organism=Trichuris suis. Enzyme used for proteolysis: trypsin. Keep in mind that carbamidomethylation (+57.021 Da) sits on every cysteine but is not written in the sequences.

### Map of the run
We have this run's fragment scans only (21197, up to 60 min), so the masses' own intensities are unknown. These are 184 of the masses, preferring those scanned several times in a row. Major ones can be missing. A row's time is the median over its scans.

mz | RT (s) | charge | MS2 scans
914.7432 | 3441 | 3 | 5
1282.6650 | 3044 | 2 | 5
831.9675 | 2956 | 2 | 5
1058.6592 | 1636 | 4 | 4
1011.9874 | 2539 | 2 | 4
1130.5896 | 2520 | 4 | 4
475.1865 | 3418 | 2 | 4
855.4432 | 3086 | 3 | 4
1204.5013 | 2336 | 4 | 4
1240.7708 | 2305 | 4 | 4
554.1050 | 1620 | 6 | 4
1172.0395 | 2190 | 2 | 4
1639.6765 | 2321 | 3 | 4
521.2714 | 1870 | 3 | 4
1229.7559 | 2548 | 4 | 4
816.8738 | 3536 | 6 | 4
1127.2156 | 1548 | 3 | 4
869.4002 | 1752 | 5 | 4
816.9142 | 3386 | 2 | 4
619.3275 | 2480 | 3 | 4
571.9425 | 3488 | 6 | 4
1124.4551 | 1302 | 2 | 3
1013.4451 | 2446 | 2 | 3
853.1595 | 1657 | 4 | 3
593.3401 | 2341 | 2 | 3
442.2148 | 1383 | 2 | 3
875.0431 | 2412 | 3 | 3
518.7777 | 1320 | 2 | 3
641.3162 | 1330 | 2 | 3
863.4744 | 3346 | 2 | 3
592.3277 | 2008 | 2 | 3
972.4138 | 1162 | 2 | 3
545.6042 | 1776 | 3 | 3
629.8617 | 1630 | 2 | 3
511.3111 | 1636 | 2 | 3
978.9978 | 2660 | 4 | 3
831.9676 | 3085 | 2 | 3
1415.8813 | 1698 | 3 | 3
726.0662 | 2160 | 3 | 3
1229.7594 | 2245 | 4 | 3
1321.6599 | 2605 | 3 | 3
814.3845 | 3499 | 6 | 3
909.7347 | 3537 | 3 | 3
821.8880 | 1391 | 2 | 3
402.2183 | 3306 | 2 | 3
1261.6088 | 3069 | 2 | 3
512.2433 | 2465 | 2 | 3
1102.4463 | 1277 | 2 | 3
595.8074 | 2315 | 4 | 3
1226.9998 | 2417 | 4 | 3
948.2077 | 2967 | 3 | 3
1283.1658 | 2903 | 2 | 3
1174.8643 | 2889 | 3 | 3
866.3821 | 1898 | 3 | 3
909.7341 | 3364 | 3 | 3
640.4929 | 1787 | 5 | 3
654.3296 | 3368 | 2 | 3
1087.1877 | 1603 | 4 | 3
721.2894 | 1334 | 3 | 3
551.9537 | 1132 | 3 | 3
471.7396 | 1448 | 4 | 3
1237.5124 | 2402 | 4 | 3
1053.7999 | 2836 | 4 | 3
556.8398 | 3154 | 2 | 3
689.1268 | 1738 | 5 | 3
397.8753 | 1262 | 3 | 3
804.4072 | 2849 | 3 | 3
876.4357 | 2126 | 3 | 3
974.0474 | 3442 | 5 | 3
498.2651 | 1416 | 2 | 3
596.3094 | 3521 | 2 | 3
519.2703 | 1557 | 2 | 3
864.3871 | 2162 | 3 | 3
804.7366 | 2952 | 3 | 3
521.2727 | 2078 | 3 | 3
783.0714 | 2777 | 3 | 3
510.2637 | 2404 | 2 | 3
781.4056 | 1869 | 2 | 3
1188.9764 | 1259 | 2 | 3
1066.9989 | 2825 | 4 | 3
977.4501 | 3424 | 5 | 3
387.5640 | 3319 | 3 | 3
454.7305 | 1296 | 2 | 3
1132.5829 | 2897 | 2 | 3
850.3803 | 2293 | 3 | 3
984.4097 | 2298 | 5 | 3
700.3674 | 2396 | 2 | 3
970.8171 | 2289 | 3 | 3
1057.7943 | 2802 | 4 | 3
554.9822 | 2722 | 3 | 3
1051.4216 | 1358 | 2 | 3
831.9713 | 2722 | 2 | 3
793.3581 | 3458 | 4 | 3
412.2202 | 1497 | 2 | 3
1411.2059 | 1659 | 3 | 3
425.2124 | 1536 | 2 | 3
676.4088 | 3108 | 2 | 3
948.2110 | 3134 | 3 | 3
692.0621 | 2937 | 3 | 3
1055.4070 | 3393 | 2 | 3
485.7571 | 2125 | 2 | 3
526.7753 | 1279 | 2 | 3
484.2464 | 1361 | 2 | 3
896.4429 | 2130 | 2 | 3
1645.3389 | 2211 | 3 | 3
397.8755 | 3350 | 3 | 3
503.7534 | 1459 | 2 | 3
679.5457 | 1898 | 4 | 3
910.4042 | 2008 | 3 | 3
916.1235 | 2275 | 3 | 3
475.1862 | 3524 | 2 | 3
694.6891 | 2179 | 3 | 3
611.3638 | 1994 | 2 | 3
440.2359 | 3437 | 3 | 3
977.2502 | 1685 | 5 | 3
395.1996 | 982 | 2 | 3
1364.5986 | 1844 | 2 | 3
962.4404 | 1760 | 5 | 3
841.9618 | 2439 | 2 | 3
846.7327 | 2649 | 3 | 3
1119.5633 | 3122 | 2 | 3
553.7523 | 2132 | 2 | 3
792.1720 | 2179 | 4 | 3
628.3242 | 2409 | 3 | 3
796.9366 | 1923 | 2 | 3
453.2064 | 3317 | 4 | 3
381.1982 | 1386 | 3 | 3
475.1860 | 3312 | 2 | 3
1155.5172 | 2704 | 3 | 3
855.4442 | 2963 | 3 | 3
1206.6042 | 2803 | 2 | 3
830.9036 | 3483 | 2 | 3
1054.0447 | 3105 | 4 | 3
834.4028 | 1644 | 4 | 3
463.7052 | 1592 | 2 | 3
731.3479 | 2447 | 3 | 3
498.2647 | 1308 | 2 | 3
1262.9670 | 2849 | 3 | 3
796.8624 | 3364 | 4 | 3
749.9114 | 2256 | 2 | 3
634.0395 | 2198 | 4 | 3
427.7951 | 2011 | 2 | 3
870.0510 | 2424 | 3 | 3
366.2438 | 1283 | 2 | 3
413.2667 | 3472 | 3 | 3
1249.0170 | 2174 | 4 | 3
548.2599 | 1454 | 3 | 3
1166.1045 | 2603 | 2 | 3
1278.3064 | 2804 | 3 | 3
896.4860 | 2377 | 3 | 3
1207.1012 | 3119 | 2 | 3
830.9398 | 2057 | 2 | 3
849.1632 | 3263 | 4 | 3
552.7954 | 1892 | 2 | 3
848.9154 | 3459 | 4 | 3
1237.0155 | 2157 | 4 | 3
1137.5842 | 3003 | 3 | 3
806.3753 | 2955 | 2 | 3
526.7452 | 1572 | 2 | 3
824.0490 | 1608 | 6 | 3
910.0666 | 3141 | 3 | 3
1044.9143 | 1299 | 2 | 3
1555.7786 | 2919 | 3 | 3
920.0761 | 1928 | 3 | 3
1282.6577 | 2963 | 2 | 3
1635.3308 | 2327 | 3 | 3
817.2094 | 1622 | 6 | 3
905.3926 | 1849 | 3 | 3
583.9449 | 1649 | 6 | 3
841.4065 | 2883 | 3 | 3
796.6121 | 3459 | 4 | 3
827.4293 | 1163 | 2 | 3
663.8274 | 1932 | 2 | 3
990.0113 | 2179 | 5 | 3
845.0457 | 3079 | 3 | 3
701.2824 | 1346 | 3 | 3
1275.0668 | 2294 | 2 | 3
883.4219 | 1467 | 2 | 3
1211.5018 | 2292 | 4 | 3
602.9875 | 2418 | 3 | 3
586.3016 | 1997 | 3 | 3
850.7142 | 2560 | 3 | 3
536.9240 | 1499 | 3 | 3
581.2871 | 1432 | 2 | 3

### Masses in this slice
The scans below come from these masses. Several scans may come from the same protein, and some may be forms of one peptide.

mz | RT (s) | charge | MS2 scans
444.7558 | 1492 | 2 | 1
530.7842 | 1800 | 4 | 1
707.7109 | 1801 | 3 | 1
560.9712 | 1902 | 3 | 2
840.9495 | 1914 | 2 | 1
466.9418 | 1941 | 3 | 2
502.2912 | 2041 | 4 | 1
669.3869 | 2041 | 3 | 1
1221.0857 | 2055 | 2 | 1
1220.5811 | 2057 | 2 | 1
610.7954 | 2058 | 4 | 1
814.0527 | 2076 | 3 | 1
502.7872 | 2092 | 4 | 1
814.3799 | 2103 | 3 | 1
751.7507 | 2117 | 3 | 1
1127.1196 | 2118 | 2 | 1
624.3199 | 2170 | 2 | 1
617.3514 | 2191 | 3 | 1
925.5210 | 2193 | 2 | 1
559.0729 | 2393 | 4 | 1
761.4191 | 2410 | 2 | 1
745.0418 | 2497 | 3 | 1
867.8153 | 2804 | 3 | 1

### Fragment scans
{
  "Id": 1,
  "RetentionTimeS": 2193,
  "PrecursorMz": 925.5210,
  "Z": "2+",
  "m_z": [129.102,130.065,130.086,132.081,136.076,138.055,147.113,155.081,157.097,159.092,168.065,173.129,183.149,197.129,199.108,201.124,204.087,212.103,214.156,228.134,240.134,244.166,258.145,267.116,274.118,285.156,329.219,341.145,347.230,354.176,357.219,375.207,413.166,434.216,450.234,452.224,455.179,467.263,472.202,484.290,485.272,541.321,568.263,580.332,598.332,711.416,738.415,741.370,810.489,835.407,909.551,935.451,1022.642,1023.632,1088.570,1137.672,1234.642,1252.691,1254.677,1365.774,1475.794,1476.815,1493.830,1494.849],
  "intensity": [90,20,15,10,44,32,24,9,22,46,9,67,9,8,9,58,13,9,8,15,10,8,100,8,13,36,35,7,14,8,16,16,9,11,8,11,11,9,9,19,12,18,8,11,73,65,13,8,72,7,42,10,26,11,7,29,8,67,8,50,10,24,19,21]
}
Fragment assignments: 147.113 -> y1 +K; 347.230 -> y3 +SI; 484.290 -> y4 +H; 598.332 -> y6 +GG; 711.416 -> y7 +L; 810.489 -> y8 +V; 909.551 -> y9 +V; 1022.642 -> y10 +L; 1137.672 -> y11 +D; 1365.774 -> y13 +LD; 1493.830 -> y14 +Q; 201.124 -> b2 +SI; 258.145 -> b3 +G; 357.219 -> b4 +V; 485.272 -> b5 +Q; 129.102 -> y1-H2O; 130.086 -> y1-NH3; 329.219 -> y3-H2O; 1476.815 -> y14-NH3; 738.415 -> y14-H2O^2; 240.134 -> b3-H2O; 467.263 -> b5-H2O; 173.129 -> a2; 157.097 -> internal GV; 228.134 -> internal VQ; 285.156 -> internal GVQ; 472.202 -> internal QLDD
Candidate: SIGVQLDDLVVLGGHSIK (confidence 99%)
Protein: fumarate reductase (NADH) (M513_05825, A0A085NAE4)

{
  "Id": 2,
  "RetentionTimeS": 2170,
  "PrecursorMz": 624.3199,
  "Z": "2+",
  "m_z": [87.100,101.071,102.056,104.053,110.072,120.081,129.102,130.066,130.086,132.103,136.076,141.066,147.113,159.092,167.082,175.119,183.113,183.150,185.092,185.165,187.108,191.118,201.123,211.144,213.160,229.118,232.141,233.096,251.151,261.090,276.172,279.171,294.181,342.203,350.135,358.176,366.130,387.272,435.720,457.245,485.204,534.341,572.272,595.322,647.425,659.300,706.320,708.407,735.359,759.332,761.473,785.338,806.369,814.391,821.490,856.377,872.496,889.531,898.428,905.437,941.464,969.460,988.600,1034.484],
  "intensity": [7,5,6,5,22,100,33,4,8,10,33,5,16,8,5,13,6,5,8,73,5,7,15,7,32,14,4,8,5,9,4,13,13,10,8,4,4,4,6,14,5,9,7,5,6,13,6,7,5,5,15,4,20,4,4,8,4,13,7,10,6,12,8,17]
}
Fragment assignments: 147.113 -> y1 +K; 294.181 -> y2 +F; 457.245 -> y3 +Y; 572.272 -> y4 +D; 659.300 -> y5 +S; 806.369 -> y6 +F; 905.437 -> y7 +V; 1034.484 -> y8 +E; 213.160 -> b2 +IV; 342.203 -> b3 +E; 129.102 -> y1-H2O; 130.086 -> y1-NH3; 276.172 -> y2-H2O; 185.165 -> a2; 201.123 -> internal VE-CO; 229.118 -> internal VE; 350.135 -> internal FSD; 366.130 -> internal SDY; 102.056 -> imm(E); 120.081 -> imm(F); 136.076 -> imm(Y)
Candidate: IVEVFSDYFK isolated at M+1 (confidence 99%)
Protein: MHD domain-containing protein (M513_02207, A0A085NKQ5)

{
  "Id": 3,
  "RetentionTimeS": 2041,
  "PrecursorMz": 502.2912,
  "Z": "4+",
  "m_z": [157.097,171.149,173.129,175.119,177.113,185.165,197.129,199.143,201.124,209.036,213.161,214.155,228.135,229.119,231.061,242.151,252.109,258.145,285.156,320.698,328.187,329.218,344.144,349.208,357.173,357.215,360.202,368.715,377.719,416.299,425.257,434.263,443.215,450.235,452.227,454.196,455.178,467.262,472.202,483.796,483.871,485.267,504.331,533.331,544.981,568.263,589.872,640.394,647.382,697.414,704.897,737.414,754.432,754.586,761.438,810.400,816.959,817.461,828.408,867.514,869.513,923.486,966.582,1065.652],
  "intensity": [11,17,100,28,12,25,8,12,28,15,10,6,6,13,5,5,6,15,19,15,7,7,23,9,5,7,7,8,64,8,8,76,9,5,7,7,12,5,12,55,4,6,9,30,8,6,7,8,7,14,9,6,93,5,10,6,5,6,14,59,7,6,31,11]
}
Compared with scan 1, the neutral mass is about 156.11 Da heavier. Recurring here: that scan's b2, b3, b4 and b5. Moved by the same mass: that scan's y4 to 640.394 (y5 here), y6 to 754.432 (y7 here), y7 to 867.514 (y8 here), y8 to 966.582 (y9 here), y9 to 1065.652 (y10 here).
Fragment assignments: 175.119 -> y1 +R; 416.299 -> y3 +IK; 640.394 -> y5 +HS; 320.698 -> y5^2; 697.414 -> y6 +G; 349.208 -> y6^2; 754.432 -> y7 +G; 377.719 -> y7^2; 867.514 -> y8 +L; 434.263 -> y8^2; 966.582 -> y9 +V; 483.796 -> y9^2; 1065.652 -> y10 +V; 533.331 -> y10^2; 589.872 -> y11^2 +L; 647.382 -> y12^2 +D; 704.897 -> y13^2 +D; 761.438 -> y14^2 +L; 201.124 -> b2 +SI; 258.145 -> b3 +G; 357.215 -> b4 +V; 485.267 -> b5 +Q; 828.408 -> b8 +LDD; 737.414 -> y7-NH3; 368.715 -> y7-H2O^2; 425.257 -> y8-H2O^2; 816.959 -> y15-NH3^2; 467.262 -> b5-H2O; 810.400 -> b8-H2O; 923.486 -> b9-H2O; 173.129 -> a2; 329.218 -> a4; 157.097 -> internal GV; 171.149 -> internal VV-CO; 185.165 -> internal LV-CO; 199.143 -> internal VV; 213.161 -> internal LV; 214.155 -> internal QL-CO; 228.135 -> internal VQ; 229.119 -> internal LD; 231.061 -> internal DD; 242.151 -> internal QL; 252.109 -> internal GGH; 285.156 -> internal GVQ; 328.187 -> internal DLV; 344.144 -> internal LDD; 443.215 -> internal DDLV; 472.202 -> internal QLDD; 817.461 -> y15-NH3^2 isotope
Candidate: SIGVQLDDLVVLGGHSIKR (confidence 99%)
Protein: fumarate reductase (NADH) (M513_05825, A0A085NAE4)

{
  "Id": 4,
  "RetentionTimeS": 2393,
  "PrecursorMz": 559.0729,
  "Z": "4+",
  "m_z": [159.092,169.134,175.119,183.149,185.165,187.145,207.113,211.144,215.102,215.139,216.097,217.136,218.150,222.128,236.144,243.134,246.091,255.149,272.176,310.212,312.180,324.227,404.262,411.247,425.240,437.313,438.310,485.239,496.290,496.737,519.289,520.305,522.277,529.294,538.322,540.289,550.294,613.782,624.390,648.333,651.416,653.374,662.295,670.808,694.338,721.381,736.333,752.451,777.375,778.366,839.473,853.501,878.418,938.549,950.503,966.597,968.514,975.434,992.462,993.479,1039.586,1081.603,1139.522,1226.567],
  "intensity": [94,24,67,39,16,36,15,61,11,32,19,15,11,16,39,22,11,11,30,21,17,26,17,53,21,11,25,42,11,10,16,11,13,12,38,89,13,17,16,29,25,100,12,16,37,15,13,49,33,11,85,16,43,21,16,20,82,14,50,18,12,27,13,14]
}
Fragment assignments: 175.119 -> y1 +R; 312.180 -> y2 +H; 411.247 -> y3 +V; 540.289 -> y4 +E; 653.374 -> y5 +I; 752.451 -> y6 +V; 839.473 -> y7 +S; 968.514 -> y8 +E; 1081.603 -> y9 +I; 215.139 -> b2 +LT; 529.294 -> b5 +TNV; 966.597 -> b9; 522.277 -> y4-H2O; 950.503 -> y8-H2O; 187.145 -> a2; 183.149 -> internal PL-CO; 211.144 -> internal PL; 216.097 -> internal TN; 243.134 -> internal IE; 310.212 -> internal PLV; 438.310 -> internal VKPL; 496.290 -> internal PLVW; 159.092 -> imm(W)
Candidate: LTTNVKPLVWIESVIEVHR (confidence 99%)
Protein: MHD domain-containing protein (M513_02207, A0A085NKQ5)

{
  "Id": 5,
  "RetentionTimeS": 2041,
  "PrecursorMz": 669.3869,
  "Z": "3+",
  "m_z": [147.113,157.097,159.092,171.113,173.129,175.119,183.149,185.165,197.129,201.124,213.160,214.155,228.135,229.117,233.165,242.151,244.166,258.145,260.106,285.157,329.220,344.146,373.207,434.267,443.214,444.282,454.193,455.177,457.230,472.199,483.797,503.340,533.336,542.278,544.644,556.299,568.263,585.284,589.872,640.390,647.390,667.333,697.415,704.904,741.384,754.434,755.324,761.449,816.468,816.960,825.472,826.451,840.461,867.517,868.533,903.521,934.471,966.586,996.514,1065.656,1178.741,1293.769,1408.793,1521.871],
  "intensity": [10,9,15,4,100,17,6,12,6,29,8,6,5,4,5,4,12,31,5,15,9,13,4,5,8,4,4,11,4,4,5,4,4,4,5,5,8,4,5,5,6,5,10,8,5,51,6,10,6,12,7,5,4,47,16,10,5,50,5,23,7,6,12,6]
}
Same neutral mass as scan 3, at another charge and at about the same time. The peaks in common include scan 3's y9, y9^2, y10, y10^2, y11^2, y12^2, y13^2 and y14^2.
Fragment assignments: 175.119 -> y1 +R; 640.390 -> y5; 697.415 -> y6 +G; 754.434 -> y7 +G; 867.517 -> y8 +L; 434.267 -> y8^2; 966.586 -> y9 +V; 483.797 -> y9^2; 1065.656 -> y10 +V; 533.336 -> y10^2; 1178.741 -> y11 +L; 589.872 -> y11^2; 1293.769 -> y12 +D; 647.390 -> y12^2; 1408.793 -> y13 +D; 704.904 -> y13^2; 1521.871 -> y14 +L; 761.449 -> y14^2; 825.472 -> y15^2 +Q; 903.521 -> y17^2 +GV; 201.124 -> b2 +SI; 258.145 -> b3 +G; 816.468 -> y15-H2O^2; 816.960 -> y15-NH3^2; 173.129 -> a2; 157.097 -> internal GV; 171.113 -> internal IG; 185.165 -> internal LV-CO; 213.160 -> internal LV; 214.155 -> internal QL-CO; 228.135 -> internal VQ; 229.117 -> internal LD; 242.151 -> internal QL; 285.157 -> internal GVQ; 329.220 -> internal SIK; 344.146 -> internal LDD; 443.214 -> internal DDLV; 457.230 -> internal LDDL
Candidate: SIGVQLDDLVVLGGHSIKR (confidence 99%)
Protein: fumarate reductase (NADH) (M513_05825, A0A085NAE4)

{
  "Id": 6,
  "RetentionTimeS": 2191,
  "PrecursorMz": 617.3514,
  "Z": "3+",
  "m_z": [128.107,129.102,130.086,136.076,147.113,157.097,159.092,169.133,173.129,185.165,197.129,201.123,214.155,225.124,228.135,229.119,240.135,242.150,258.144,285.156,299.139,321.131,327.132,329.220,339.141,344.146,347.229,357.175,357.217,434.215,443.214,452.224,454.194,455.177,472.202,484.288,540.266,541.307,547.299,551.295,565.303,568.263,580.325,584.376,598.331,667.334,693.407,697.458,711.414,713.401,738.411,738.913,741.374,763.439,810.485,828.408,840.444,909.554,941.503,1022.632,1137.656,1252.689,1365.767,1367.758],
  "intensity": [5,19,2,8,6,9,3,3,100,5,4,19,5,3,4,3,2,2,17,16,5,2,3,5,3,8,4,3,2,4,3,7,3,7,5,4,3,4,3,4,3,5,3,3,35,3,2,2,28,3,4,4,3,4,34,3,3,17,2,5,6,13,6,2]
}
Same neutral mass as scan 1, at another charge and at about the same time. Shared peaks include that scan's y4, y6, y7, y8, y9, y10, y11 and y13.
Fragment assignments: 147.113 -> y1 +K; 347.229 -> y3 +SI; 484.288 -> y4 +H; 541.307 -> y5 +G; 598.331 -> y6 +G; 711.414 -> y7 +L; 810.485 -> y8 +V; 909.554 -> y9 +V; 1022.632 -> y10 +L; 1137.656 -> y11 +D; 1252.689 -> y12 +D; 1365.767 -> y13 +L; 201.123 -> b2 +SI; 258.144 -> b3 +G; 357.217 -> b4 +V; 828.408 -> b8; 941.503 -> b9 +L; 129.102 -> y1-H2O; 130.086 -> y1-NH3; 329.220 -> y3-H2O; 580.325 -> y6-H2O; 693.407 -> y7-H2O; 738.411 -> y14-H2O^2; 738.913 -> y14-NH3^2; 240.135 -> b3-H2O; 173.129 -> a2; 157.097 -> internal GV; 214.155 -> internal QL-CO; 228.135 -> internal VQ; 229.119 -> internal LD; 242.150 -> internal QL; 285.156 -> internal GVQ; 339.141 -> internal GGHS; 344.146 -> internal LDD; 357.175 -> internal QLD; 443.214 -> internal DDLV; 472.202 -> internal QLDD
Candidate: SIGVQLDDLVVLGGHSIK (confidence 99%)
Protein: fumarate reductase (NADH) (M513_05825, A0A085NAE4)

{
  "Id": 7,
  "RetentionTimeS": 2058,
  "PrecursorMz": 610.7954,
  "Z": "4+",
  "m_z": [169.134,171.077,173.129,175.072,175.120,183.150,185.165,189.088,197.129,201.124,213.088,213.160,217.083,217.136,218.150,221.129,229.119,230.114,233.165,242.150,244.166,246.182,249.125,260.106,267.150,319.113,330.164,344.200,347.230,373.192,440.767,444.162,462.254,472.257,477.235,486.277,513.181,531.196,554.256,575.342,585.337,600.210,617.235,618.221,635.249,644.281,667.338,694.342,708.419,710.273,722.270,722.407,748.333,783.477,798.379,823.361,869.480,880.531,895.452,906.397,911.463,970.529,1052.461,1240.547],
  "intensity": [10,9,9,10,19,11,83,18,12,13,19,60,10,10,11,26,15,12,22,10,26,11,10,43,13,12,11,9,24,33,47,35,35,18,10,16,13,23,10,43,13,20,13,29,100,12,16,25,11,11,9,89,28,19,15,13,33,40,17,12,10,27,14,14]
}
Fragment assignments: 246.182 -> y2 +VK; 347.230 -> y3 +T; 462.254 -> y4 +D; 575.342 -> y5 +I; 722.407 -> y6 +F; 869.480 -> y7 +F; 970.529 -> y8 +T; 189.088 -> b2 +TS; 1240.547 -> b12; 171.077 -> b2-H2O; 554.256 -> b11-H2O^2; 330.164 -> internal IDT; 477.235 -> internal FIDT
Candidate: TSTQLAHGVDDDTETFFIDTVK (confidence 90%)
Protein: fumarate reductase (NADH) (M513_05825, A0A085NAE4)

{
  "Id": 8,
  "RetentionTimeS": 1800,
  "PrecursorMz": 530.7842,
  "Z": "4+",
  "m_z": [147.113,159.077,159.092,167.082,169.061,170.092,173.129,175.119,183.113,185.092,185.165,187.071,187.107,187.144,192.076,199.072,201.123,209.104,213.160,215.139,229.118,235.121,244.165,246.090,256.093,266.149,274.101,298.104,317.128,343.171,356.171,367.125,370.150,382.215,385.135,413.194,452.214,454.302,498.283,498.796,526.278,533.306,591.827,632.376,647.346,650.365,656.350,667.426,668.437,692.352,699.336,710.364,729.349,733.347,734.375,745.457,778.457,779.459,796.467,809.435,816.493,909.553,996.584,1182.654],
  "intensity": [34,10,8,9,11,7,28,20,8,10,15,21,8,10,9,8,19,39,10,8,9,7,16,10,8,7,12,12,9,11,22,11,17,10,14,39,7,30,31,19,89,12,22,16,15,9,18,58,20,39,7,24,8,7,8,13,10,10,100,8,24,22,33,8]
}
Fragment assignments: 147.113 -> y1 +K; 454.302 -> y4 +PPI; 667.426 -> y6 +GR; 796.467 -> y7 +E; 909.553 -> y8 +I; 996.584 -> y9 +S; 498.796 -> y9^2; 1182.654 -> y11 +GE; 591.827 -> y11^2; 656.350 -> y12^2 +E; 209.104 -> b2 +AH; 356.171 -> b3 +F; 413.194 -> b4 +G; 526.278 -> b5 +L; 710.364 -> b7 +PS; 809.435 -> b8 +V; 778.457 -> y7-H2O; 647.346 -> y12-H2O^2; 692.352 -> b7-H2O; 498.283 -> a5; 159.077 -> internal EG-CO; 167.082 -> internal PS-H2O; 169.061 -> internal EG-H2O; 173.129 -> internal SI-CO; 183.113 -> internal SI-H2O; 185.092 -> internal PS; 187.071 -> internal EG; 187.107 -> internal SV; 201.123 -> internal SI; 229.118 -> internal VE; 256.093 -> internal GES-H2O; 274.101 -> internal GES; 343.171 -> internal EGR; 779.459 -> y7-H2O isotope
Candidate: AHFGLPSVEGESIEGRPPIK (confidence 99%)
Protein: MHD domain-containing protein (M513_02207, A0A085NKQ5)

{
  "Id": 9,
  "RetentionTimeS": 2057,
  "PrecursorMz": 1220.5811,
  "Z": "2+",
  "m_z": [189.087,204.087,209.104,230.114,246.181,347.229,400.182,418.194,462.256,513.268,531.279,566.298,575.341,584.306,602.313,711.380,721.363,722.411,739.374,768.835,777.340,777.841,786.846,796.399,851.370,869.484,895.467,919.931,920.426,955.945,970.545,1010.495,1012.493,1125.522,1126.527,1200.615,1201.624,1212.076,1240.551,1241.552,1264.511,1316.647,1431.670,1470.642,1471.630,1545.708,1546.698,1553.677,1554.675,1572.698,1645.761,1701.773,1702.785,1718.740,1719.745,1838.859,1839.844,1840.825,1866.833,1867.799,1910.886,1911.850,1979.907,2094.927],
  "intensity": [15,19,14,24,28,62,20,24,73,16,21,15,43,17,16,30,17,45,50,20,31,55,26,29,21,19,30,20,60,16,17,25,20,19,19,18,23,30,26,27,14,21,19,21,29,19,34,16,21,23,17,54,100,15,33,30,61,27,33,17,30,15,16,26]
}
The same neutral mass as scan 7, in a different charge state and at about the same time. Recurring here: that scan's b2, b12, y2, y3, y4, y5, y6 and y7.
Fragment assignments: 246.181 -> y2 +VK; 347.229 -> y3 +T; 462.256 -> y4 +D; 575.341 -> y5 +I; 722.411 -> y6 +F; 869.484 -> y7 +F; 1200.615 -> y10 +TET; 1545.708 -> y13 +DDD; 1701.773 -> y15 +GV; 1838.859 -> y16 +H; 919.931 -> y16^2; 1126.527 -> y20^2; 189.087 -> b2 +TS; 418.194 -> b4 +TQ; 531.279 -> b5 +L; 602.313 -> b6 +A; 739.374 -> b7 +H; 796.399 -> b8 +G; 895.467 -> b9 +V; 1010.495 -> b10 +D; 1125.522 -> b11 +D; 1240.551 -> b12 +D; 1470.642 -> b14 +TE; 1718.740 -> b16 +TF; 400.182 -> b4-H2O; 513.268 -> b5-H2O; 584.306 -> b6-H2O; 721.363 -> b7-H2O; 1553.677 -> b15-H2O; 1554.675 -> b15-NH3; 777.340 -> b15-H2O^2; 777.841 -> b15-NH3^2; 851.370 -> b16-NH3^2; 711.380 -> a7; 1212.076 -> precursor-NH3^2; 209.104 -> internal AH; 230.114 -> internal TQ; 1201.624 -> y10 isotope; 1241.552 -> b12 isotope; 1546.698 -> y13 isotope; 1702.785 -> y15 isotope
Candidate: TSTQLAHGVDDDTETFFIDTVK (confidence 99%)
Protein: fumarate reductase (NADH) (M513_05825, A0A085NAE4)

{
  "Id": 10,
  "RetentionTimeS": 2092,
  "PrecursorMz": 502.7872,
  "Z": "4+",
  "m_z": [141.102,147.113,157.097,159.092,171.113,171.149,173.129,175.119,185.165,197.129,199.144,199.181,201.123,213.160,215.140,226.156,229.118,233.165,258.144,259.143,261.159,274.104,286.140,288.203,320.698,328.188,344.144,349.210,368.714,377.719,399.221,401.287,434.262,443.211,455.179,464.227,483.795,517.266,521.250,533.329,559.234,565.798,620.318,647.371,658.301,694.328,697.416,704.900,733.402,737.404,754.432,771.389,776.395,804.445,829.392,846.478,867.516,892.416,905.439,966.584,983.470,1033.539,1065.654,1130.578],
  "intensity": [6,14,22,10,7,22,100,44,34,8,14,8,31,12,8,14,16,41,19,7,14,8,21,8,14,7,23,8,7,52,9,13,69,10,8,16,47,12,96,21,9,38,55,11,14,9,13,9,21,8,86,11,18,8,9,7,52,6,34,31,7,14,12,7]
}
Fragment assignments: 175.119 -> y1 +R; 320.698 -> y5^2; 697.416 -> y6 +G; 349.210 -> y6^2; 754.432 -> y7 +G; 377.719 -> y7^2; 867.516 -> y8 +L; 434.262 -> y8^2; 966.584 -> y9 +V; 483.795 -> y9^2; 1065.654 -> y10 +V; 533.329 -> y10^2; 704.900 -> y13^2 +DDL; 201.123 -> b2 +SI; 258.144 -> b3 +G; 829.392 -> b8; 737.404 -> y7-NH3; 368.714 -> y7-H2O^2; 173.129 -> a2; 157.097 -> internal GV; 171.113 -> internal IG; 171.149 -> internal VV-CO; 185.165 -> internal LV-CO; 199.144 -> internal VV; 213.160 -> internal LV; 229.118 -> internal VQ[Deamidated]; 286.140 -> internal GVQ[Deamidated]; 328.188 -> internal DLV; 344.144 -> internal LDD; 399.221 -> internal IGVQ[Deamidated]; 443.211 -> internal DDLV
Candidate: SIGVQ[Deamidated]LDDLVVLGGHSIKR isolated at M+1 (confidence 80%) / SIGVQLDDLVVLGGHSIKR isolated at M+2 (confidence 5%)
Protein: fumarate reductase (NADH) (M513_05825, A0A085NAE4)

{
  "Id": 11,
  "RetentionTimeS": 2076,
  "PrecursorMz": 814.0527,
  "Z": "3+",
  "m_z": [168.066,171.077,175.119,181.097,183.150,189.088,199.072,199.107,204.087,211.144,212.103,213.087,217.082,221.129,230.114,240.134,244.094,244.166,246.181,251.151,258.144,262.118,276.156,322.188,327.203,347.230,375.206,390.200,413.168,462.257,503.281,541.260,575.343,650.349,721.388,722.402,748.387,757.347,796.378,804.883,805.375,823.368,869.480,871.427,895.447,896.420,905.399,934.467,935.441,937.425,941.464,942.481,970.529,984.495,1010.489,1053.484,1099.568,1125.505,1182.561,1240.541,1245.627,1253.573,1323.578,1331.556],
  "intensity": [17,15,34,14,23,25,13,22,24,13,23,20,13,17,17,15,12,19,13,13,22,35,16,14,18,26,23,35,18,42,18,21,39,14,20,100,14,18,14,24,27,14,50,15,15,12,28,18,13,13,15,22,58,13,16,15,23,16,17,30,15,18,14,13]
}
The same neutral mass as scan 9, in a different charge state and at about the same time. The peaks in common include that scan's b11, b12, y2, y3, y4, y5, y6 and y7.
Fragment assignments: 246.181 -> y2 +VK; 347.230 -> y3 +T; 462.257 -> y4 +D; 575.343 -> y5 +I; 722.402 -> y6 +F; 869.480 -> y7 +F; 970.529 -> y8 +T; 1099.568 -> y9 +E; 189.088 -> b2 +TS; 895.447 -> b9; 1010.489 -> b10 +D; 1125.505 -> b11 +D; 1240.541 -> b12 +D; 171.077 -> b2-H2O; 1323.578 -> b13-H2O; 322.188 -> internal LAH
Candidate: TSTQLAHGVDDDTETFFIDTVK (confidence 99%)
Protein: fumarate reductase (NADH) (M513_05825, A0A085NAE4)

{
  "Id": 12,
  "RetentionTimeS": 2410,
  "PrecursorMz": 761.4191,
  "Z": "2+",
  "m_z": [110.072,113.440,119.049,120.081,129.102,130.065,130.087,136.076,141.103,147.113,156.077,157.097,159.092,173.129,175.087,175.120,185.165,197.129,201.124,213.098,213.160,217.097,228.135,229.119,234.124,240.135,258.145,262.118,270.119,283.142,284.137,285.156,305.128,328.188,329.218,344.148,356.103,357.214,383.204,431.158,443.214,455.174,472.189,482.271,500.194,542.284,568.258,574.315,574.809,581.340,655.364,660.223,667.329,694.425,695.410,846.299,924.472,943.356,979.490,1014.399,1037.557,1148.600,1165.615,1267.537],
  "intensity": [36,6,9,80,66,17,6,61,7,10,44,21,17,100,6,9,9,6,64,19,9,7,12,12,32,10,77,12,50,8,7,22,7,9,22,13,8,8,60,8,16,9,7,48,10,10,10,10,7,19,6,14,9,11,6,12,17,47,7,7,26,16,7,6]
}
Against scan 1, the neutral mass is about 328.20 Da lighter. The peaks in common include scan 1's b2, b3 and b4. Shifted by that mass: that scan's y7 to 383.204 (y4 here), y9 to 581.340 (y6 here), y10 to 694.425 (y7 here), y13 to 1037.557 (y10 here), y14 to 1165.615 (y11 here).
Fragment assignments: 156.077 -> y1 +H; 213.098 -> y2 +G; 270.119 -> y3 +G; 383.204 -> y4 +L; 482.271 -> y5 +V; 581.340 -> y6 +V; 694.425 -> y7 +L; 924.472 -> y9 +DD; 1037.557 -> y10 +L; 1165.615 -> y11 +Q; 201.124 -> b2 +SI; 258.145 -> b3 +G; 357.214 -> b4 +V; 1148.600 -> y11-NH3; 574.315 -> y11-H2O^2; 240.135 -> b3-H2O; 173.129 -> a2; 329.218 -> a4; 129.102 -> internal GV-CO; 157.097 -> internal GV; 185.165 -> internal LV-CO; 213.160 -> internal LV; 228.135 -> internal VQ; 229.119 -> internal LD; 285.156 -> internal GVQ; 328.188 -> internal DLV; 344.148 -> internal LDD; 443.214 -> internal DDLV; 110.072 -> imm(H)
Candidate: SIGVQLDDLVVLGGH (confidence 99%)
Protein: fumarate reductase (NADH) (M513_05825, A0A085NAE4)

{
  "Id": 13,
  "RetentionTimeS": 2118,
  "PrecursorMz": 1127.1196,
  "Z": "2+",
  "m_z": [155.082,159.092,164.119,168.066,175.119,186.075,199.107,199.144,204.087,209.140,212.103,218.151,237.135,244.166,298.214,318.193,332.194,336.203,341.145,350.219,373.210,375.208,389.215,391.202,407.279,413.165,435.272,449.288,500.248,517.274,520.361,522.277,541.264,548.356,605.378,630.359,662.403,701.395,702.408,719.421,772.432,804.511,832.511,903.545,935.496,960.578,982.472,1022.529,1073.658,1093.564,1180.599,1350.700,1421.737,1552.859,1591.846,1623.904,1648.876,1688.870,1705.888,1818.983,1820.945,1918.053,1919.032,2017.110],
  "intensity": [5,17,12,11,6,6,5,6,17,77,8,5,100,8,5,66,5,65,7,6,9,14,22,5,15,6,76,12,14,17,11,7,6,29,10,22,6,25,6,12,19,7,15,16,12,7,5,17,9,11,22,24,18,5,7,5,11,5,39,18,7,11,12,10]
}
Fragment assignments: 218.151 -> y2 +AK; 332.194 -> y3 +N; 389.215 -> y4 +G; 517.274 -> y5 +Q; 630.359 -> y6 +L; 701.395 -> y7 +A; 772.432 -> y8 +A; 935.496 -> y9 +Y; 1022.529 -> y10 +S; 1093.564 -> y11 +A; 1180.599 -> y12 +S; 1350.700 -> y14 +GL; 1421.737 -> y15 +A; 1591.846 -> y17 +GL; 1648.876 -> y18 +G; 1705.888 -> y19 +G; 1818.983 -> y20 +I; 1918.053 -> y21 +V; 2017.110 -> y22 +V; 237.135 -> b2 +HV; 336.203 -> b3 +V; 435.272 -> b4 +V; 548.356 -> b5 +I; 605.378 -> b6 +G; 662.403 -> b7 +G; 719.421 -> b8 +G; 832.511 -> b9 +L; 903.545 -> b10 +A; 1073.658 -> b12 +GL; 1552.859 -> b17; 500.248 -> y5-NH3; 1688.870 -> y19-NH3; 318.193 -> b3-H2O; 209.140 -> a2; 407.279 -> a4; 520.361 -> a5; 804.511 -> a9; 199.144 -> internal VV; 298.214 -> internal VVV
Candidate: HVVVIGGGLAGLSASYAALQGNAK (confidence 99%)
Protein: fumarate reductase (NADH) (M513_05825, A0A085NAE4)

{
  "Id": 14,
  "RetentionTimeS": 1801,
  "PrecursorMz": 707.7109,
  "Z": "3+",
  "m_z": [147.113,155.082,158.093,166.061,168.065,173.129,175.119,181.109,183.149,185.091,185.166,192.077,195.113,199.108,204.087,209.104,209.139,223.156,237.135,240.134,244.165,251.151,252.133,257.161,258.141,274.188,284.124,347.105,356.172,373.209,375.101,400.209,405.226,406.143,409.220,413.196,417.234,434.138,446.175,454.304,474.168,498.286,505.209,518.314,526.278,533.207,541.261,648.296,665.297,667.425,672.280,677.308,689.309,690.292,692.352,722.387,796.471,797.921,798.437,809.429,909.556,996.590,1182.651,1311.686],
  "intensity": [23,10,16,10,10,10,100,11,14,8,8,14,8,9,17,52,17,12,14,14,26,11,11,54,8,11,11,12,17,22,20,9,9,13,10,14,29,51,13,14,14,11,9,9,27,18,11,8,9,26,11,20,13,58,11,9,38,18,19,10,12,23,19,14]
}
Fragment assignments: 147.113 -> y1 +K; 454.304 -> y4 +PPI; 667.425 -> y6 +GR; 796.471 -> y7 +E; 909.556 -> y8 +I; 996.590 -> y9 +S; 1182.651 -> y11 +GE; 1311.686 -> y12 +E; 797.921 -> y15^2 +PSV; 209.104 -> b2 +AH; 356.172 -> b3 +F; 413.196 -> b4 +G; 526.278 -> b5 +L; 809.429 -> b8 +PSV; 405.226 -> b8^2; 692.352 -> b7-H2O; 181.109 -> a2; 498.286 -> a5
Candidate: AHFGLPSVEGESIEGRPPIK isolated at M+1 (confidence 99%)
Protein: MHD domain-containing protein (M513_02207, A0A085NKQ5)

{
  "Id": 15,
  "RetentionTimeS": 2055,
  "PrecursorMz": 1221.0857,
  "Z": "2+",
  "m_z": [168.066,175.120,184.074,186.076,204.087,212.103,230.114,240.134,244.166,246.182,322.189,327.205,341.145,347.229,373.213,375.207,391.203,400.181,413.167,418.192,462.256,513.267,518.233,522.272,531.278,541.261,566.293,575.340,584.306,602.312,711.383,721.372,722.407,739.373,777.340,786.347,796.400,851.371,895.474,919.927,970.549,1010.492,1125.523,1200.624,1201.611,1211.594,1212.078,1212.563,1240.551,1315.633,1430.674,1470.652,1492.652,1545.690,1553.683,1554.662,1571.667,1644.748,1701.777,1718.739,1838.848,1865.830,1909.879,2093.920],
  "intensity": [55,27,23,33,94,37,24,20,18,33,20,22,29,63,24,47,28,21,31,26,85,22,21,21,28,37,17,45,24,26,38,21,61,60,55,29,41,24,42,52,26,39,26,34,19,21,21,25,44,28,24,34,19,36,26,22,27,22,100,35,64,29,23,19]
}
Fragment assignments: 246.182 -> y2 +VK; 347.229 -> y3 +T; 462.256 -> y4 +D; 575.340 -> y5 +I; 722.407 -> y6 +F; 1200.624 -> y10; 1315.633 -> y11 +D; 1430.674 -> y12 +D; 1545.690 -> y13 +D; 1644.748 -> y14 +V; 1701.777 -> y15 +G; 1838.848 -> y16 +H; 919.927 -> y16^2; 1909.879 -> y17 +A; 418.192 -> b4; 531.278 -> b5 +L; 602.312 -> b6 +A; 739.373 -> b7 +H; 796.400 -> b8 +G; 895.474 -> b9 +V; 1010.492 -> b10 +D; 1125.523 -> b11 +D; 1240.551 -> b12 +D; 1470.652 -> b14 +TE; 1571.667 -> b15 +T; 786.347 -> b15^2; 1718.739 -> b16 +F; 1865.830 -> b17 +F; 2093.920 -> b19 +ID; 400.181 -> b4-H2O; 513.267 -> b5-H2O; 584.306 -> b6-H2O; 721.372 -> b7-H2O; 1553.683 -> b15-H2O; 1554.662 -> b15-NH3; 777.340 -> b15-H2O^2; 851.371 -> b16-NH3^2; 711.383 -> a7; 1211.594 -> precursor-H2O^2; 1212.078 -> precursor-NH3^2; 212.103 -> internal TQ-H2O; 230.114 -> internal TQ; 322.189 -> internal LAH
Candidate: TSTQLAHGVDDDTETFFIDTVK isolated at M+1 (confidence 99%)
Protein: fumarate reductase (NADH) (M513_05825, A0A085NAE4)

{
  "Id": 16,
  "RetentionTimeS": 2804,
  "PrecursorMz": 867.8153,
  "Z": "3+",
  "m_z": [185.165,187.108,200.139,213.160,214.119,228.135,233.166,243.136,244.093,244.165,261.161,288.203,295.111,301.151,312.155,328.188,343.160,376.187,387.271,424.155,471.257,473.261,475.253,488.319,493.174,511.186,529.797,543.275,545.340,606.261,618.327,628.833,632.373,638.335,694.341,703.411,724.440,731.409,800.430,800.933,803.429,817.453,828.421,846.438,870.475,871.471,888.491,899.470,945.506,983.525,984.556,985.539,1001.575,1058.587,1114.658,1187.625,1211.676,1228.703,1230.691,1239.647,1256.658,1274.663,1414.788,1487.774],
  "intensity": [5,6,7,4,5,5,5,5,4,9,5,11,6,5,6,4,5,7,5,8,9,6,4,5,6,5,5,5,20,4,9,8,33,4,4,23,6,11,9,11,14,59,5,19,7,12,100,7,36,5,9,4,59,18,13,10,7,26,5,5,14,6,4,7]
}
Fragment assignments: 288.203 -> y2 +LR; 387.271 -> y3 +V; 488.319 -> y4 +T; 545.340 -> y5 +G; 632.373 -> y6 +S; 703.411 -> y7 +A; 817.453 -> y8 +N; 888.491 -> y9 +A; 1001.575 -> y10 +L; 1114.658 -> y11 +L; 1228.703 -> y12 +N; 471.257 -> b4; 618.327 -> b5 +F; 731.409 -> b6 +L; 846.438 -> b7 +D; 945.506 -> b8 +V; 473.261 -> b8^2; 1058.587 -> b9 +I; 529.797 -> b9^2; 1187.625 -> b10 +E; 1274.663 -> b11 +S; 1487.774 -> b13 +VN; 800.933 -> b14^2 +L; 985.539 -> b18^2; 800.430 -> y8-NH3; 870.475 -> y9-H2O; 871.471 -> y9-NH3; 984.556 -> y10-NH3; 1211.676 -> y12-NH3; 301.151 -> b5-NH3^2; 828.421 -> b7-H2O; 1256.658 -> b11-H2O; 628.833 -> b11-H2O^2; 185.165 -> internal VI-CO; 187.108 -> internal SV; 200.139 -> internal NL-CO; 213.160 -> internal VI; 214.119 -> internal VN; 228.135 -> internal NL; 233.166 -> internal FL-CO; 243.136 -> internal IE; 244.093 -> internal NE; 261.161 -> internal FL; 328.188 -> internal LDV; 343.160 -> internal NEV; 376.187 -> internal EVF; 475.253 -> internal VFLD
Candidate: KNEVFLDVIESVNLLANASGTVLR (confidence 99%)
Protein: MHD domain-containing protein (M513_02207, A0A085NKQ5)

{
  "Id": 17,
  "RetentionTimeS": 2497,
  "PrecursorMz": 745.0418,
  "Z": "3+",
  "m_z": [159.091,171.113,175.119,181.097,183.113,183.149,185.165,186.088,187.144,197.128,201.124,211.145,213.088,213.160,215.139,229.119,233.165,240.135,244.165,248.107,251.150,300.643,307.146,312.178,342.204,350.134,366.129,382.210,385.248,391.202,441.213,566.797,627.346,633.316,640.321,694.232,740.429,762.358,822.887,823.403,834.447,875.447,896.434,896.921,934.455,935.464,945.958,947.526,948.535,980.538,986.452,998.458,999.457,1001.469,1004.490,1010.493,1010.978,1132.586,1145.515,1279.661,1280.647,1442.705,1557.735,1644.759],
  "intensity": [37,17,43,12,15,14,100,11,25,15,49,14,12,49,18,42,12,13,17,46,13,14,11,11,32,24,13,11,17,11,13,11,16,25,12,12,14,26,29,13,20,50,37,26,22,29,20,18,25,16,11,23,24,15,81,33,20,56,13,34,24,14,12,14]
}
Fragment assignments: 175.119 -> y1 +R; 633.316 -> y5; 762.358 -> y6 +E; 875.447 -> y7 +L; 1004.490 -> y8 +E; 1132.586 -> y9 +K; 566.797 -> y9^2; 1279.661 -> y10 +F; 640.321 -> y10^2; 1442.705 -> y11 +Y; 1557.735 -> y12 +D; 1644.759 -> y13 +S; 822.887 -> y13^2; 896.434 -> y14^2 +F; 945.958 -> y15^2 +V; 1010.493 -> y16^2 +E; 213.160 -> b2 +IV; 342.204 -> b3 +E; 1001.469 -> y16-H2O^2; 935.464 -> b8-H2O; 185.165 -> a2; 183.113 -> internal SI-H2O; 201.124 -> internal SI; 229.119 -> internal VE; 350.134 -> internal FSD; 366.129 -> internal SDY
Candidate: IVEVFSDYFKELEEESIR isolated at M+1 (confidence 99%)
Protein: MHD domain-containing protein (M513_02207, A0A085NKQ5)

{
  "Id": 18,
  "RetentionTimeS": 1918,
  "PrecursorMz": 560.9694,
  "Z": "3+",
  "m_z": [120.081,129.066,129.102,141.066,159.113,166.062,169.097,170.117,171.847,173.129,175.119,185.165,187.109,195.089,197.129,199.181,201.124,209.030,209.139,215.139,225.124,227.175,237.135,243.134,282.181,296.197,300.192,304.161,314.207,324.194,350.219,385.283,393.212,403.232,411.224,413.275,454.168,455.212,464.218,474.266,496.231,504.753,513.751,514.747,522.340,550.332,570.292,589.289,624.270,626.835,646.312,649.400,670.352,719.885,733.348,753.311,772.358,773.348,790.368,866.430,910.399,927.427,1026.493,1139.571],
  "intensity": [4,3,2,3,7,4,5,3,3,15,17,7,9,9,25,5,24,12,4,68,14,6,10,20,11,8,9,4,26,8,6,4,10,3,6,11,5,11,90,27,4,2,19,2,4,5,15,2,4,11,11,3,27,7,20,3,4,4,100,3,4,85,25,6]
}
Fragment assignments: 175.119 -> y1 +R; 304.161 -> y2 +E; 403.232 -> y3 +V; 474.266 -> y4 +A; 589.289 -> y5 +D; 646.312 -> y6 +G; 733.348 -> y7 +S; 790.368 -> y8 +G; 927.427 -> y9 +H; 464.218 -> y9^2; 1026.493 -> y10 +V; 513.751 -> y10^2; 1139.571 -> y11 +L; 570.292 -> y11^2; 626.835 -> y12^2 +L; 670.352 -> y13^2 +S; 719.885 -> y14^2 +V; 243.134 -> b2 +EL; 772.358 -> y8-H2O; 773.348 -> y8-NH3; 910.399 -> y9-NH3; 455.212 -> y9-H2O^2; 225.124 -> b2-H2O; 324.194 -> b3-H2O; 411.224 -> b4-H2O; 215.139 -> a2; 314.207 -> a3; 159.113 -> internal VS-CO; 169.097 -> internal VS-H2O; 173.129 -> internal SL-CO; 187.109 -> internal VS; 195.089 -> internal HG; 199.181 -> internal LL-CO; 201.124 -> internal SL; 209.139 -> internal VH-CO; 227.175 -> internal LL; 237.135 -> internal VH; 282.181 -> internal LVS-H2O; 300.192 -> internal LVS; 350.219 -> internal LVH; 413.275 -> internal LVSL
Candidate: ELVSLLVHGSGDAVER (confidence 99%)
Protein: fumarate reductase (NADH) (M513_05825, A0A085NAE4)

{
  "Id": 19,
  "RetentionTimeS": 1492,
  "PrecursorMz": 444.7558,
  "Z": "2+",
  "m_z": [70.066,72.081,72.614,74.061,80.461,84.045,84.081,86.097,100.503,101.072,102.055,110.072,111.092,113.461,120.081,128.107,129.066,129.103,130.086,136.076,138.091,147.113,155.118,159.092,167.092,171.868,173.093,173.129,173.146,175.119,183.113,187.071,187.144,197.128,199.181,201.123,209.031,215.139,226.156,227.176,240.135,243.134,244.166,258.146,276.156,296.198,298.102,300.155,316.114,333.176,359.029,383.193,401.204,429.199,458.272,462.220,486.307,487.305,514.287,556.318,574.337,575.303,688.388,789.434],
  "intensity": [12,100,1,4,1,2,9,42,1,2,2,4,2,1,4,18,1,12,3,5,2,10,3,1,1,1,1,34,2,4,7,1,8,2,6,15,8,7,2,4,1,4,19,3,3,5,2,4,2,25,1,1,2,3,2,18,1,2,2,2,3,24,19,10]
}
Fragment assignments: 147.113 -> y1 +K; 276.156 -> y2 +E; 333.176 -> y3 +G; 462.220 -> y4 +E; 575.303 -> y5 +L; 688.388 -> y6 +L; 789.434 -> y7 +T; 201.123 -> b2 +VT; 129.103 -> y1-H2O; 130.086 -> y1-NH3; 258.146 -> y2-H2O; 183.113 -> b2-H2O; 296.198 -> b3-H2O; 173.129 -> a2; 187.071 -> internal EG; 187.144 -> internal TL-CO; 197.128 -> internal TL-H2O; 199.181 -> internal LL-CO; 215.139 -> internal TL; 227.176 -> internal LL; 243.134 -> internal LE; 298.102 -> internal EGE-H2O; 300.155 -> internal LEG; 316.114 -> internal EGE; 429.199 -> internal LEGE; 72.081 -> imm(V); 74.061 -> imm(T); 84.045 -> imm(E-H2O); 84.081 -> imm(K-NH3); 86.097 -> imm(L/I); 102.055 -> imm(E)
Candidate: VTLLEGEK (confidence 99%)
Protein: fumarate reductase (NADH) (M513_05825, A0A085NAE4)

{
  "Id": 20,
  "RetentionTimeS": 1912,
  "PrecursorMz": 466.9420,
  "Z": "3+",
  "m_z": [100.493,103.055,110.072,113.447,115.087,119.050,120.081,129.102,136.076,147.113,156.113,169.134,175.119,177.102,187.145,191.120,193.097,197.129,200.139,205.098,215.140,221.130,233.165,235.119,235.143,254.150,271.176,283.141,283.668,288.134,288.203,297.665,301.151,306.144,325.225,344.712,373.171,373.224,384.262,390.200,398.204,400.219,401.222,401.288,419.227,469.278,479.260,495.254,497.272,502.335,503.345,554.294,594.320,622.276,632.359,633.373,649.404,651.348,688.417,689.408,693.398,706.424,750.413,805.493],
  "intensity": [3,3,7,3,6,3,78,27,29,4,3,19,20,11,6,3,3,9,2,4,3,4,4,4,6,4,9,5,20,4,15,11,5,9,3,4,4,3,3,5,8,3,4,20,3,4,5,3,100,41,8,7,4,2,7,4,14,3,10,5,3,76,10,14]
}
Fragment assignments: 175.119 -> y1 +R; 288.203 -> y2 +I; 401.288 -> y3 +I; 502.335 -> y4 +T; 649.404 -> y5 +F; 706.424 -> y6 +G; 805.493 -> y7 +V; 301.151 -> b3 +DGK; 398.204 -> b4 +P; 497.272 -> b5 +V; 594.320 -> b6 +P; 297.665 -> b6^2; 693.398 -> b7 +V; 750.413 -> b8 +G; 271.176 -> y2-NH3; 384.262 -> y3-NH3; 688.417 -> y6-H2O; 344.712 -> y6-H2O^2; 283.141 -> b3-H2O; 479.260 -> b5-H2O; 469.278 -> a5; 169.134 -> internal PV-CO; 177.102 -> internal GF-CO; 187.145 -> internal TI-CO; 197.129 -> internal PV; 205.098 -> internal GF; 215.140 -> internal TI; 254.150 -> internal PVG; 288.134 -> internal GFT-H2O; 306.144 -> internal GFT; 325.225 -> internal KPV; 401.222 -> internal PVGF; 419.227 -> internal GFTI; 120.081 -> imm(F)
Candidate: DGKPVPVGFTIIR (confidence 99%)
Protein: fumarate reductase (NADH) (M513_05825, A0A085NAE4)

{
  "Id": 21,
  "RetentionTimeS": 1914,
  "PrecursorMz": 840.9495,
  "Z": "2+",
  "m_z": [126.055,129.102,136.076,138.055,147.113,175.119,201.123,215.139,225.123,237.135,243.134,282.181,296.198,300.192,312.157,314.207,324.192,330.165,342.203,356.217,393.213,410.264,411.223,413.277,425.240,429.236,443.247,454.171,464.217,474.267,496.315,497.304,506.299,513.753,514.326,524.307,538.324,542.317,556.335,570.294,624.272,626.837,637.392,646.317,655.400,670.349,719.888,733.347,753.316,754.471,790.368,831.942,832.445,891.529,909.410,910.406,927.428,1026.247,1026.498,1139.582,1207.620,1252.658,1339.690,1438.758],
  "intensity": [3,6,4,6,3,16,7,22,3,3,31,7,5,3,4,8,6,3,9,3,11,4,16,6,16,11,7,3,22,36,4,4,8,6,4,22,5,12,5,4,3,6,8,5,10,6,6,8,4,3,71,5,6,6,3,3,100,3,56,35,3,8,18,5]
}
The same neutral mass as scan 18, at another charge and at about the same time. Shared peaks include that scan's y9^2, y10, y10^2, y11, y11^2, y12^2, y13^2 and y14^2.
Fragment assignments: 175.119 -> y1 +R; 474.267 -> y4 +AVE; 646.317 -> y6 +GD; 733.347 -> y7 +S; 790.368 -> y8 +G; 927.428 -> y9 +H; 464.217 -> y9^2; 1026.498 -> y10 +V; 513.753 -> y10^2; 1139.582 -> y11 +L; 570.294 -> y11^2; 1252.658 -> y12 +L; 626.837 -> y12^2; 1339.690 -> y13 +S; 670.349 -> y13^2; 1438.758 -> y14 +V; 719.888 -> y14^2; 243.134 -> b2 +EL; 342.203 -> b3 +V; 429.236 -> b4 +S; 542.317 -> b5 +L; 655.400 -> b6 +L; 754.471 -> b7 +V; 891.529 -> b8 +H; 1207.620 -> b12; 909.410 -> y9-H2O; 910.406 -> y9-NH3; 225.123 -> b2-H2O; 324.192 -> b3-H2O; 411.223 -> b4-H2O; 524.307 -> b5-H2O; 637.392 -> b6-H2O; 215.139 -> a2; 314.207 -> a3; 514.326 -> a5; 831.942 -> precursor-H2O^2; 832.445 -> precursor-NH3^2; 201.123 -> internal SL; 237.135 -> internal VH; 282.181 -> internal LVS-H2O; 300.192 -> internal LVS; 413.277 -> internal LVSL
Candidate: ELVSLLVHGSGDAVER (confidence 99%)
Protein: fumarate reductase (NADH) (M513_05825, A0A085NAE4)

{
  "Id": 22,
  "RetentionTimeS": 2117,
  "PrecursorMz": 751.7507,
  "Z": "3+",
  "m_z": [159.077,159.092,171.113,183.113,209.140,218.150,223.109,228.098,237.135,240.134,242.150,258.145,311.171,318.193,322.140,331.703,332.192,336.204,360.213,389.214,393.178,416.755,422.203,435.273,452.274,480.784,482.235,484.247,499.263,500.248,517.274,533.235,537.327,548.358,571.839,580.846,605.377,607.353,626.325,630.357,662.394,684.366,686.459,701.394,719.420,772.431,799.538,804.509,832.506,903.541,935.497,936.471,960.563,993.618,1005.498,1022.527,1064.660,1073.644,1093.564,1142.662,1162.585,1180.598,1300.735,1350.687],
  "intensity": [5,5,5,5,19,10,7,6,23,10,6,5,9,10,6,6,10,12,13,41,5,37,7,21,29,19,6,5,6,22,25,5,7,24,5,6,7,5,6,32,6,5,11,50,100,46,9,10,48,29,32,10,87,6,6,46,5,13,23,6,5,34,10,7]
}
The same neutral mass as scan 13, at another charge and at about the same time. Shared peaks include scan 13's y5, y6, y7, y8, y9, y10, y11 and y12.
Fragment assignments: 218.150 -> y2 +AK; 332.192 -> y3 +N; 389.214 -> y4 +G; 517.274 -> y5 +Q; 630.357 -> y6 +L; 701.394 -> y7 +A; 772.431 -> y8 +A; 935.497 -> y9 +Y; 1022.527 -> y10 +S; 1093.564 -> y11 +A; 1180.598 -> y12 +S; 237.135 -> b2 +HV; 336.204 -> b3 +V; 435.273 -> b4 +V; 548.358 -> b5 +I; 605.377 -> b6 +G; 662.394 -> b7 +G; 331.703 -> b7^2; 719.420 -> b8 +G; 360.213 -> b8^2; 832.506 -> b9 +L; 416.755 -> b9^2; 903.541 -> b10 +A; 452.274 -> b10^2; 960.563 -> b11 +G; 480.784 -> b11^2; 1073.644 -> b12 +L; 537.327 -> b12^2; 580.846 -> b13^2 +S; 500.248 -> y5-NH3; 684.366 -> y7-NH3; 1005.498 -> y10-NH3; 1162.585 -> y12-H2O; 318.193 -> b3-H2O; 1142.662 -> b13-H2O; 571.839 -> b13-H2O^2; 607.353 -> b14-H2O^2; 1300.735 -> b15-H2O; 209.140 -> a2; 804.509 -> a9; 159.077 -> internal SA; 171.113 -> internal IG; 240.134 -> internal GLS-H2O; 242.150 -> internal LQ; 258.145 -> internal GLS; 322.140 -> internal ASY; 393.178 -> internal ASYA
Candidate: HVVVIGGGLAGLSASYAALQGNAK (confidence 99%)
Protein: fumarate reductase (NADH) (M513_05825, A0A085NAE4)

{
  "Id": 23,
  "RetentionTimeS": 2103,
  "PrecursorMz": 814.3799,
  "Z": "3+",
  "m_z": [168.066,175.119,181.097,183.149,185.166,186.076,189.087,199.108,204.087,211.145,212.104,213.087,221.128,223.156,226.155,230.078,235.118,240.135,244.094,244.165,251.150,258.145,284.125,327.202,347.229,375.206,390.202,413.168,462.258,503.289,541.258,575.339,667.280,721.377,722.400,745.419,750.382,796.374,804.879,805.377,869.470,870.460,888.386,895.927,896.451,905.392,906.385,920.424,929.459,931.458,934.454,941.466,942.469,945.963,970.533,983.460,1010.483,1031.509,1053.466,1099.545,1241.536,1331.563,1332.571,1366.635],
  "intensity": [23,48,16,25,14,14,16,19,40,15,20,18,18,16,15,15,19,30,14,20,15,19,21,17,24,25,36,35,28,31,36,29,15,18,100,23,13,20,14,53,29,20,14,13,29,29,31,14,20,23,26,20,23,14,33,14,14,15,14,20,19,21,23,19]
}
Compared with scan 7, this peptide measures about 0.97 Da heavier. The peaks in common include scan 7's b2, y3, y4, y5, y6, y7 and y8. Shifted by that mass: that scan's b12 to 1241.536.
Fragment assignments: 347.229 -> y3 +TVK; 462.258 -> y4 +D; 575.339 -> y5 +I; 722.400 -> y6 +F; 869.470 -> y7 +F; 970.533 -> y8 +T; 189.087 -> b2 +TS; 896.451 -> b9; 1241.536 -> b12 +DDD
Candidate: TSTQ[Deamidated]LAHGVDDDTETFFIDTVK (confidence 60%)
Protein: fumarate reductase (NADH) (M513_05825, A0A085NAE4), if the peptide is right

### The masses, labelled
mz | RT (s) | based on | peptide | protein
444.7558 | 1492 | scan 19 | VTLLEGEK | fumarate reductase (NADH) (A0A085NAE4)
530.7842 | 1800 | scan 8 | AHFGLPSVEGESIEGRPPIK | MHD domain-containing protein (A0A085NKQ5)
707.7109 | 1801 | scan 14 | AHFGLPSVEGESIEGRPPIK isolated at M+1 | MHD domain-containing protein (A0A085NKQ5)
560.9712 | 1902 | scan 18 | ELVSLLVHGSGDAVER | fumarate reductase (NADH) (A0A085NAE4)
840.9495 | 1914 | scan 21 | ELVSLLVHGSGDAVER | fumarate reductase (NADH) (A0A085NAE4)
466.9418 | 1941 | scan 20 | DGKPVPVGFTIIR | fumarate reductase (NADH) (A0A085NAE4)
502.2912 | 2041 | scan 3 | SIGVQLDDLVVLGGHSIKR | fumarate reductase (NADH) (A0A085NAE4)
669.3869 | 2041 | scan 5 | SIGVQLDDLVVLGGHSIKR | fumarate reductase (NADH) (A0A085NAE4)
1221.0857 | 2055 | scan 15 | TSTQLAHGVDDDTETFFIDTVK isolated at M+1 | fumarate reductase (NADH) (A0A085NAE4)
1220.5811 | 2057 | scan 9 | TSTQLAHGVDDDTETFFIDTVK | fumarate reductase (NADH) (A0A085NAE4)
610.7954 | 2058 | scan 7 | TSTQLAHGVDDDTETFFIDTVK | fumarate reductase (NADH) (A0A085NAE4)
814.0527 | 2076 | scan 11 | TSTQLAHGVDDDTETFFIDTVK | fumarate reductase (NADH) (A0A085NAE4)
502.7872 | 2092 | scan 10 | SIGVQ[Deamidated]LDDLVVLGGHSIKR isolated at M+1 (uncertain) | fumarate reductase (NADH) (A0A085NAE4)
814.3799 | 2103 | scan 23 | TSTQ[Deamidated]LAHGVDDDTETFFIDTVK (uncertain) | fumarate reductase (NADH) (A0A085NAE4), if the peptide is right
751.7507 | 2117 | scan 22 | HVVVIGGGLAGLSASYAALQGNAK | fumarate reductase (NADH) (A0A085NAE4)
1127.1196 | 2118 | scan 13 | HVVVIGGGLAGLSASYAALQGNAK | fumarate reductase (NADH) (A0A085NAE4)
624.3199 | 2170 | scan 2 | IVEVFSDYFK isolated at M+1 | MHD domain-containing protein (A0A085NKQ5)
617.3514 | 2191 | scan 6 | SIGVQLDDLVVLGGHSIK | fumarate reductase (NADH) (A0A085NAE4)
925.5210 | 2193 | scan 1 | SIGVQLDDLVVLGGHSIK | fumarate reductase (NADH) (A0A085NAE4)
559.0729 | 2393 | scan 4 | LTTNVKPLVWIESVIEVHR | MHD domain-containing protein (A0A085NKQ5)
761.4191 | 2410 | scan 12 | SIGVQLDDLVVLGGH | fumarate reductase (NADH) (A0A085NAE4)
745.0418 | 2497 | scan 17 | IVEVFSDYFKELEEESIR isolated at M+1 | MHD domain-containing protein (A0A085NKQ5)
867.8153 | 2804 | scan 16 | KNEVFLDVIESVNLLANASGTVLR | MHD domain-containing protein (A0A085NKQ5)

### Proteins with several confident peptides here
- Scans 1, 3, 5, 6, 7, 9, 10, 11, 12, 13, 15, 18, 19, 20, 21 and 22: 8 peptides of fumarate reductase (NADH) (M513_05825, A0A085NAE4). These scans cover residues 32-63, 81-102, 111-126, 129-147 and 155-167 of its 510 residues. Scan 23 may belong here too.
- Scans 2, 4, 8, 14, 16 and 17: 5 peptides of MHD domain-containing protein (M513_02207, A0A085NKQ5). These scans cover residues 87-104, 167-190, 268-286 and 357-376 of its 422 residues.